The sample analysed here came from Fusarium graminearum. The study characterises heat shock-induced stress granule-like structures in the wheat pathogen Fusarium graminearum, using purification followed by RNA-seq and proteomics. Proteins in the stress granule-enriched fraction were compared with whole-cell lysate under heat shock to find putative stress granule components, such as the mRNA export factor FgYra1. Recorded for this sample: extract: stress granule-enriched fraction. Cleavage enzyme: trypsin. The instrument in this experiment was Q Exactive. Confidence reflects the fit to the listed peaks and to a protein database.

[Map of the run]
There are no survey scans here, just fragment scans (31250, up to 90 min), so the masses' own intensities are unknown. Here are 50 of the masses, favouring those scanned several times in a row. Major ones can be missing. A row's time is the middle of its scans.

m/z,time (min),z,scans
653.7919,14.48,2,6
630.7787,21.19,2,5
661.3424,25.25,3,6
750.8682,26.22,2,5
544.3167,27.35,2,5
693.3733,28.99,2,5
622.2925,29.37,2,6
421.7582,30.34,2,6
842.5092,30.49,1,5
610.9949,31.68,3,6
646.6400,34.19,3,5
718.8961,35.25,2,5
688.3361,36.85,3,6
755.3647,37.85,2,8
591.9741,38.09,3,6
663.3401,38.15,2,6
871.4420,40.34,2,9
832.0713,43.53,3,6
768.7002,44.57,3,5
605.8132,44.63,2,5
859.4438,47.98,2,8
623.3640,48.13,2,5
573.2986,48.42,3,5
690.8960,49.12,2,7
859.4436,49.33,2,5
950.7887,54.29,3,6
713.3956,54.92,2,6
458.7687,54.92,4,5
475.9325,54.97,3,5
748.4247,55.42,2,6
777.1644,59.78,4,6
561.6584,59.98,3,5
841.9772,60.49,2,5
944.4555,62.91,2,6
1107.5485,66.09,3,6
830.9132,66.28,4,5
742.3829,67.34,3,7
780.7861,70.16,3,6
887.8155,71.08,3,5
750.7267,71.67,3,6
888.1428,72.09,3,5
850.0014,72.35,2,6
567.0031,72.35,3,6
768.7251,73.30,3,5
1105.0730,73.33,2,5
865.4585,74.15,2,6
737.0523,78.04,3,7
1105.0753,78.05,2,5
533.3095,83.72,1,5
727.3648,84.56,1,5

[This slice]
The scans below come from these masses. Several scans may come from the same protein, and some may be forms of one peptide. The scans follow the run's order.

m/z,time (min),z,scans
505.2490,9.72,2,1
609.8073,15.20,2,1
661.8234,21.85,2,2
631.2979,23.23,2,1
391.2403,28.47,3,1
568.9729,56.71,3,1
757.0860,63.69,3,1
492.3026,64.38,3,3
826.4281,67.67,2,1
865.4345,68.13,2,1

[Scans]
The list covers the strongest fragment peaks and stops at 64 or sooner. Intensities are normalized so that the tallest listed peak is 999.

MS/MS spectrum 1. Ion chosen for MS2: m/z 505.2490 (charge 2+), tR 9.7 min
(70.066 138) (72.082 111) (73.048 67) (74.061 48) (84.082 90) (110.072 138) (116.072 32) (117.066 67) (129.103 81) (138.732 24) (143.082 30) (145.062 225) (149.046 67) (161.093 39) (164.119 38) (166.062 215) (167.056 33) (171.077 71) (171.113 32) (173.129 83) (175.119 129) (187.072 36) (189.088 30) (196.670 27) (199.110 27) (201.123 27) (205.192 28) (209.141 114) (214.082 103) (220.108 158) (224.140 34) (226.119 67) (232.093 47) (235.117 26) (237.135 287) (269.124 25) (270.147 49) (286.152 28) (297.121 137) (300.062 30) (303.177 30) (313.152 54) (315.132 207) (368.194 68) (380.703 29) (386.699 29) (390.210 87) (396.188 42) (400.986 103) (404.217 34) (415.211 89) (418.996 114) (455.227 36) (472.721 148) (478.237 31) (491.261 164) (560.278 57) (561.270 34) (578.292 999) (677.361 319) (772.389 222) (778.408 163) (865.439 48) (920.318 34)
Peaks accounted for: y1 +R 175.119, y2 +Q 303.177, y3 +S 390.210, y4 +T 491.261, y5 +S 578.292, y6 +V 677.361, y7 +T 778.408, y8 +S 865.439, b2 +SG 145.062, b3 +S 232.093, y2-17 286.152, y5-18 560.278, y5-17 561.270, y7-18^2+ 380.703, b3-18 214.082, b4-18 315.132, a2 117.066, internal ST-28 161.093, internal ST-18 171.077, internal TV-28 173.129, internal ST 189.088, internal TV 201.123, Imm-V 72.082, Imm-T 74.061
Call: SGSTVSTSQR (very strong)

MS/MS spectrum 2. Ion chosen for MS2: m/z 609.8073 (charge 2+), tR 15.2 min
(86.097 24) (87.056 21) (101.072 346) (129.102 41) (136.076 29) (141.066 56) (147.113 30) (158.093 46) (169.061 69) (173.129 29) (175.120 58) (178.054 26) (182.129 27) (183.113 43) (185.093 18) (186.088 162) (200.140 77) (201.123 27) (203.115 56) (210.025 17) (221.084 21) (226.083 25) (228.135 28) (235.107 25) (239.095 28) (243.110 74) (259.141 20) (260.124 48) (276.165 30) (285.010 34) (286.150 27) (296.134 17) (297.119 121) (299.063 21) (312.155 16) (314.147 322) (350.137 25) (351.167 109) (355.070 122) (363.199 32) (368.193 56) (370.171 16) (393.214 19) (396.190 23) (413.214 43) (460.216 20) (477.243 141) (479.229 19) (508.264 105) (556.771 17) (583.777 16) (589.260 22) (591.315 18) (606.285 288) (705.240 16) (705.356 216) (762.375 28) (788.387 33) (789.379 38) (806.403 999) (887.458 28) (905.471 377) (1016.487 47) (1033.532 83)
Peaks accounted for: y1 +R 175.120, y2 +T 276.165, y3 +S 363.199, y4 +N 477.243, y5 +E 606.285, y6 +V 705.356, y7 +T 806.403, y8 +V 905.471, y9 +Q 1033.532, b2 +AN 186.088, b3 +Q 314.147, b4 +V 413.214, y2-17 259.141, y4-17 460.216, y5-17 589.260, y7-18 788.387, y7-17 789.379, y8-18 887.458, y9-18^2+ 508.264, b2-17 169.061, b3-18 296.134, b3-17 297.119, b4-17 396.190, a2 158.093, a3 286.150, internal VT-28 173.129, internal VT-18 183.113, internal QV-28 200.140, internal VT 201.123, internal QV 228.135, internal NQ 243.110, Imm-N 87.056, Imm-Q 101.072
Call: ANQVTVENSTR (very strong)

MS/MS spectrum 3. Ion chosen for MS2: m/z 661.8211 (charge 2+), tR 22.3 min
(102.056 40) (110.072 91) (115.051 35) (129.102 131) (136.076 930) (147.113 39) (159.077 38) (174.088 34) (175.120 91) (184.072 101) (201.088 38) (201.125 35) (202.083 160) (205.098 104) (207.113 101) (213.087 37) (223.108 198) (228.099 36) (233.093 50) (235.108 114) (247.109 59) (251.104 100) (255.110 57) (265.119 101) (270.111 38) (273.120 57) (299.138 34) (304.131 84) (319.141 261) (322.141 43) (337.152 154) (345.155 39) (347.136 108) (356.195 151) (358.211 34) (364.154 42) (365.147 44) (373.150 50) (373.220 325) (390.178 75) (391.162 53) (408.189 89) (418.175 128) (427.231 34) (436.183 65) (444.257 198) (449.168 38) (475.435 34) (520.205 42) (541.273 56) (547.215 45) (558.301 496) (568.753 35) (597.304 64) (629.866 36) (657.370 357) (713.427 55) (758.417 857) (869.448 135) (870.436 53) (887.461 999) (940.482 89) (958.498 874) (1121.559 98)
Peaks accounted for: y1 +R 175.120, y3 +PT 373.220, y4 +A 444.257, y5 +N 558.301, y6 +V 657.370, y7 +T 758.417, y8 +E 887.461, y9 +A 958.498, y10 +Y 1121.559, b2 +GG 115.051, b3 +S 202.083, b4 +Y 365.147, b5 +A 436.183, y3-17 356.195, y4-17 427.231, y5-17 541.273, y8-18 869.448, y8-17 870.436, y9-18 940.482, b3-18 184.072, b4-18 347.136, b5-18 418.175, b6-18 547.215, a3 174.088, a4 337.152, a5 408.189, internal AE 201.088, internal TV 201.125, internal YA-28 207.113, internal SY-28 223.108, internal SY-18 233.093, internal YA 235.108, internal SY 251.104, internal SYA-18 304.131, internal SYA 322.141, Imm-E 102.056, Imm-Y 136.076
Call: GGSYAETVNAPTR (very strong)

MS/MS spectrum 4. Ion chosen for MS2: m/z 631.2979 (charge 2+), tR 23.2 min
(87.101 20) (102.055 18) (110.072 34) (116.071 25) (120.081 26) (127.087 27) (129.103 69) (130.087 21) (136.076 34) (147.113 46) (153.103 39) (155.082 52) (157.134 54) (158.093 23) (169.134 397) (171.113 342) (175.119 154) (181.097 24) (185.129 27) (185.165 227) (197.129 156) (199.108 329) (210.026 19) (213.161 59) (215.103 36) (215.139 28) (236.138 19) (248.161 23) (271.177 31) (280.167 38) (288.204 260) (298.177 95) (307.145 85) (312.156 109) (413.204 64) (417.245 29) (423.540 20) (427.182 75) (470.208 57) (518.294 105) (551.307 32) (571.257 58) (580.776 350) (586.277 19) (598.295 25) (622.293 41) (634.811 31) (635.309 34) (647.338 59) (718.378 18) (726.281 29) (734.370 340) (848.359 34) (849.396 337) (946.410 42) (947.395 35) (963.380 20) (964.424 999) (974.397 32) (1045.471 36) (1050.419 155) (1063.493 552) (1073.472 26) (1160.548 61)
Peaks accounted for: y1 +R 175.119, y2 +I 288.204, y3 +E 417.245, y4 +T 518.294, y5 +E 647.338, y6 +S 734.370, y7 +D 849.396, y8 +D 964.424, y9 +V 1063.493, y10 +P 1160.548, y10^2+ 580.776, b2 +TP 199.108, b3 +V 298.177, b4 +D 413.204, b9 974.397, y1-17 158.093, y2-17 271.177, y8-18 946.410, y8-17 947.395, b2-18 181.097, b3-18 280.167, a2 171.113, p-18^2+ 622.293, internal PV-28 169.134, internal PV 197.129, internal VD 215.103, internal PVD 312.156, internal PVDD 427.182, Imm-E 102.055
Call: TPVDDSETEIR (very strong)

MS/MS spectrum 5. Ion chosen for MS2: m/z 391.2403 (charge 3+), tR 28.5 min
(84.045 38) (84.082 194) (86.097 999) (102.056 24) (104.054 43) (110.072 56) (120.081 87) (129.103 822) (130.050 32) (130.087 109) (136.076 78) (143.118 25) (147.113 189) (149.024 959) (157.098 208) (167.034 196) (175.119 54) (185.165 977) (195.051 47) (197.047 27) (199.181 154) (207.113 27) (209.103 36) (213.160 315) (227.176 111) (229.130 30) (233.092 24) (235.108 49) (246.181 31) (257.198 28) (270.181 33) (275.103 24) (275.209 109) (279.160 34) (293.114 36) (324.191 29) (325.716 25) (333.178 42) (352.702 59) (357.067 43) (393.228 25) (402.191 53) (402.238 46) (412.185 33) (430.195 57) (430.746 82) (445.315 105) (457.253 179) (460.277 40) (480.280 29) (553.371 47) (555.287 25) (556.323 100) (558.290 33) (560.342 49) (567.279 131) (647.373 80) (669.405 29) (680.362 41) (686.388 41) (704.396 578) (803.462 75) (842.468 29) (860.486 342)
Peaks accounted for: y1 +K 147.113, y2 +K 275.209, y4 +GL 445.315, y5 +D 560.342, y6 +S 647.373, y6^2+ 324.191, y7 +G 704.396, y7^2+ 352.702, y8 +V 803.462, y8^2+ 402.238, y9 +G 860.486, y9^2+ 430.746, y10^2+ +V 480.280, b2 +VL 213.160, y1-18 129.103, y1-17 130.087, y2-18 257.198, y7-18 686.388, y8-18^2+ 393.228, y9-18 842.468, a2 185.165, internal VG 157.098, internal LVG 270.181, Imm-K-17 84.082, Imm-L/I 86.097
Call: VLVGVGSDGLKK (very strong)

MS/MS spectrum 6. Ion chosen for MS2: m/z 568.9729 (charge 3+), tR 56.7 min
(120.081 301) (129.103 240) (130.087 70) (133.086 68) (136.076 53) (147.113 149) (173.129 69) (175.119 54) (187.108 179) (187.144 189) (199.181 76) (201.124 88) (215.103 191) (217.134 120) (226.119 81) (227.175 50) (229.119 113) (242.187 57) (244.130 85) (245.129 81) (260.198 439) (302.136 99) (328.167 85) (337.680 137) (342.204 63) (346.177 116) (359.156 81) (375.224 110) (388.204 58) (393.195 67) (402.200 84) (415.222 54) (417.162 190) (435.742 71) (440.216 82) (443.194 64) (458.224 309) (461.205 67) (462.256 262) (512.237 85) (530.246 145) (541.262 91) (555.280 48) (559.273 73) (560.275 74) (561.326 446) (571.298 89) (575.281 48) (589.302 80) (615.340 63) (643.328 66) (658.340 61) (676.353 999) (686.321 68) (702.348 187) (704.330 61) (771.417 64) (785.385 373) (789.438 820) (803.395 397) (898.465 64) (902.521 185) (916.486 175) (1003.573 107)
Peaks accounted for: y1 +K 147.113, y2 +L 260.198, y3 +D 375.224, y4 +S 462.256, y5 +V 561.326, y6 +D 676.353, y7 +L 789.438, y8 +I 902.521, y9 +T 1003.573, b2 +VD 215.103, b4 +KD 458.224, b5 +P 555.280, b6 +F 702.348, b7 +T 803.395, b7^2+ 402.200, b8 +I 916.486, y1-18 129.103, y1-17 130.087, y2-18 242.187, y6-18 658.340, y11-18^2+ 615.340, b4-18 440.216, b7-18 785.385, b7-18^2+ 393.195, b8-18 898.465, a2 187.108, internal IL-28 199.181, internal LD-28 201.124, internal PF-28 217.134, internal IL 227.175, internal LD 229.119, internal DK 244.130, internal PF 245.129, internal DVS 302.136, internal PFT-18 328.167, internal ILD 342.204, internal PFT 346.177, internal DKD 359.156, internal LDVS 415.222, internal DVSD 417.162, internal DPFT 461.205, Imm-F 120.081
Call: VDKDPFTILDVSDLK (very strong)

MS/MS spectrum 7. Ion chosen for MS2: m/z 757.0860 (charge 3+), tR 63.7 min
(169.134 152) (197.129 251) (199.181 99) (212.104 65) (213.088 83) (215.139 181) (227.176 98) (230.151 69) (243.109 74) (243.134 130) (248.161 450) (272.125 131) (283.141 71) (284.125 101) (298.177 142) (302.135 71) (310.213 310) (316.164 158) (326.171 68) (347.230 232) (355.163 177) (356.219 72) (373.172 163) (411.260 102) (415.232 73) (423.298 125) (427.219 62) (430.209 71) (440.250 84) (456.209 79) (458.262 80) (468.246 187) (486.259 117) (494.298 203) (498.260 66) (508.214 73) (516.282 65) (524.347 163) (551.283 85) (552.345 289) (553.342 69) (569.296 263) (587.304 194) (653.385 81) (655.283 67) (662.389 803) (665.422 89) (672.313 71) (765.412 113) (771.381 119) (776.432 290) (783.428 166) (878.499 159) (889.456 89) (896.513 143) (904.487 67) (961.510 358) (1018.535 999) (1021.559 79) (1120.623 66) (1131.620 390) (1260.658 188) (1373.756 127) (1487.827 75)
Peaks accounted for: y2 +TK 248.161, y3 +V 347.230, y4 +F 494.298, y6 +PA 662.389, y7 +N 776.432, y8 +Q 904.487, y9 +G 961.510, y10 +G 1018.535, y11 +L 1131.620, y12 +E 1260.658, y13 +L 1373.756, b3 +AAE 272.125, b4 +T 373.172, b5 +L 486.259, b6 +T 587.304, b8 +PV 783.428, b9 +L 896.513, y2-18 230.151, b4-18 355.163, b5-18 468.246, b6-18 569.296, b8-18 765.412, b9-18 878.499, b11-18 1120.623, a5 458.262, internal PV-28 169.134, internal PV 197.129, internal LL-28 199.181, internal NP 212.104, internal TL 215.139, internal LL 227.176, internal QN 243.109, internal LE 243.134, internal NPA 283.141, internal AET-18 284.125, internal TPV 298.177, internal AET 302.135, internal PVL 310.213, internal PAF 316.164, internal LLE 356.219, internal LTPV 411.260, internal PAFV 415.232, internal PVLL 423.298, internal NPAF 430.209, internal PAFVT 516.282, internal PVLLEL 665.422
Call: AAETLTPVLLELGGQNPAFVTK (very strong)

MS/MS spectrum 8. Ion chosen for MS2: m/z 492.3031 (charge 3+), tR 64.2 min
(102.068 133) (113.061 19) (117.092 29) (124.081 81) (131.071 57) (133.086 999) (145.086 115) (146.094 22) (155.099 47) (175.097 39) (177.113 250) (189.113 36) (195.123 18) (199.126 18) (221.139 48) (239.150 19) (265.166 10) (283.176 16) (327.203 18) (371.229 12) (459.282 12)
Peaks accounted for: no assignments
Call: no peptide assigned

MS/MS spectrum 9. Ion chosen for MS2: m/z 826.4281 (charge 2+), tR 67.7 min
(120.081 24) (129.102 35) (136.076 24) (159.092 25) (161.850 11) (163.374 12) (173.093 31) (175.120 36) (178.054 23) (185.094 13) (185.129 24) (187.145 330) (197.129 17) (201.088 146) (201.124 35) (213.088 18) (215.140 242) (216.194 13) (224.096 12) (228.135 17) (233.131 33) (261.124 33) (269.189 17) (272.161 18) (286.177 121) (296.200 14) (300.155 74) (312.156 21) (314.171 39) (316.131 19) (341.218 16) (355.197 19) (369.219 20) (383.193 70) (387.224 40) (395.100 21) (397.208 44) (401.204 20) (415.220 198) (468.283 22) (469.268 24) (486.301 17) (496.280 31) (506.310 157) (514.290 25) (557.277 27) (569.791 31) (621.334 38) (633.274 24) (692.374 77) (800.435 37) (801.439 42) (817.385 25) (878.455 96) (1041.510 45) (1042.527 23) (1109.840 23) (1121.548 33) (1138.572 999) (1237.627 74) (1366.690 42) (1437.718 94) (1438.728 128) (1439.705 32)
Peaks accounted for: y1 +R 175.120, y4 +ALF 506.310, y5 +D 621.334, y6 +A 692.374, y7 +W 878.455, y8 +Y 1041.510, y9 +P 1138.572, y9^2+ 569.791, y10 +V 1237.627, y11 +E 1366.690, y12 +A 1437.718, b2 +TI 215.140, b3 +A 286.177, b4 +E 415.220, b5 +V 514.290, y9-17 1121.548, b2-18 197.129, b4-18 397.208, b5-18 496.280, a2 187.145, a4 387.224, internal AE-28 173.093, internal IA 185.129, internal AE 201.088, internal PY-28 233.131, internal PY 261.124, internal AEV 300.155, internal IAE 314.171, Imm-F 120.081, Imm-Y 136.076, Imm-W 159.092, y12 isotope 1438.728
Call: TIAEVPYWADALFR (very strong)

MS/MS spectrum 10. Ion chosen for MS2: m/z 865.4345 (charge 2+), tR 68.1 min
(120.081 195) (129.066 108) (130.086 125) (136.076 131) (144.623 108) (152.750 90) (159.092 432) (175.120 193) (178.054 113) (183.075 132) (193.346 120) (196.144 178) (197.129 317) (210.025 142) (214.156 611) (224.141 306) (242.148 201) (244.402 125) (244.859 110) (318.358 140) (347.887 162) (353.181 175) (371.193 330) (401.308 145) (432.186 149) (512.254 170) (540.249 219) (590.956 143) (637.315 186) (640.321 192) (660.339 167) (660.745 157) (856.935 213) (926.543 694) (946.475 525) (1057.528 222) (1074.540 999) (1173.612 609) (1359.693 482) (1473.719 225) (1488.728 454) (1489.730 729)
Peaks accounted for: y1 +R 175.120, y7 946.475, y8 +Q 1074.540, y9 +V 1173.612, y10 +W 1359.693, y11 +E 1488.728, b2 +QI 242.148, b3 +E 371.193, y8-17 1057.528, b2-18 224.141, b3-18 353.181, b4-17 540.249, a2 214.156, p-17^2+ 856.935, Imm-F 120.081, Imm-Y 136.076, Imm-W 159.092, y11 isotope 1489.730
Call: QIEWVQSFYQVFR (very strong)

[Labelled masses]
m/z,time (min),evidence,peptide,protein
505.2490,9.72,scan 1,SGSTVSTSQR,Adenylyl cyclase-associated protein (A0A2H3HB48)
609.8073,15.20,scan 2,ANQVTVENSTR,Adenylyl cyclase-associated protein (A0A2H3HB48)
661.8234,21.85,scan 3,GGSYAETVNAPTR,Uncharacterized protein (A0A2H3FDR2)
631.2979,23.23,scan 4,TPVDDSETEIR,Uncharacterized protein (A0A2H3FDR2)
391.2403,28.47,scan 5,VLVGVGSDGLKK,Uncharacterized protein (A0A2H3FDR2)
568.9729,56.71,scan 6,VDKDPFTILDVSDLK,Uncharacterized protein (A0A9N8RPH6)
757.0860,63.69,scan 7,AAETLTPVLLELGGQNPAFVTK,Aldehyde dehydrogenase (A0A8H3K8P1)
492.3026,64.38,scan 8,"probably a PEG-type polymer or detergent, in a series 44.026 Da apart in neutral mass",-
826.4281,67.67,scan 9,TIAEVPYWADALFR,Aldehyde dehydrogenase (A0A8H3K8P1)
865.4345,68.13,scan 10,QIEWVQSFYQVFR,Adenylyl cyclase-associated protein (A0A2H3HB48)

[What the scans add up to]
- Scans 1, 2 and 10: 3 peptides of Adenylyl cyclase-associated protein (FUG_LOCUS511960, A0A2H3HB48, Gibberella zeae). These scans cover residues 219-231, 341-350 and 418-428 of its 529 residues.
- Scans 3, 4 and 5: 3 peptides of Uncharacterized protein (MDCFG202_LOCUS278158, A0A2H3FDR2, Gibberella zeae). These scans cover residues 25-35, 87-99 and 279-290 of its 319 residues.
- Scans 7 and 9: 2 peptides of Aldehyde dehydrogenase (MDCFG202_LOCUS126945, A0A8H3K8P1, Gibberella zeae). These scans cover residues 218-239 and 447-460 of its 539 residues.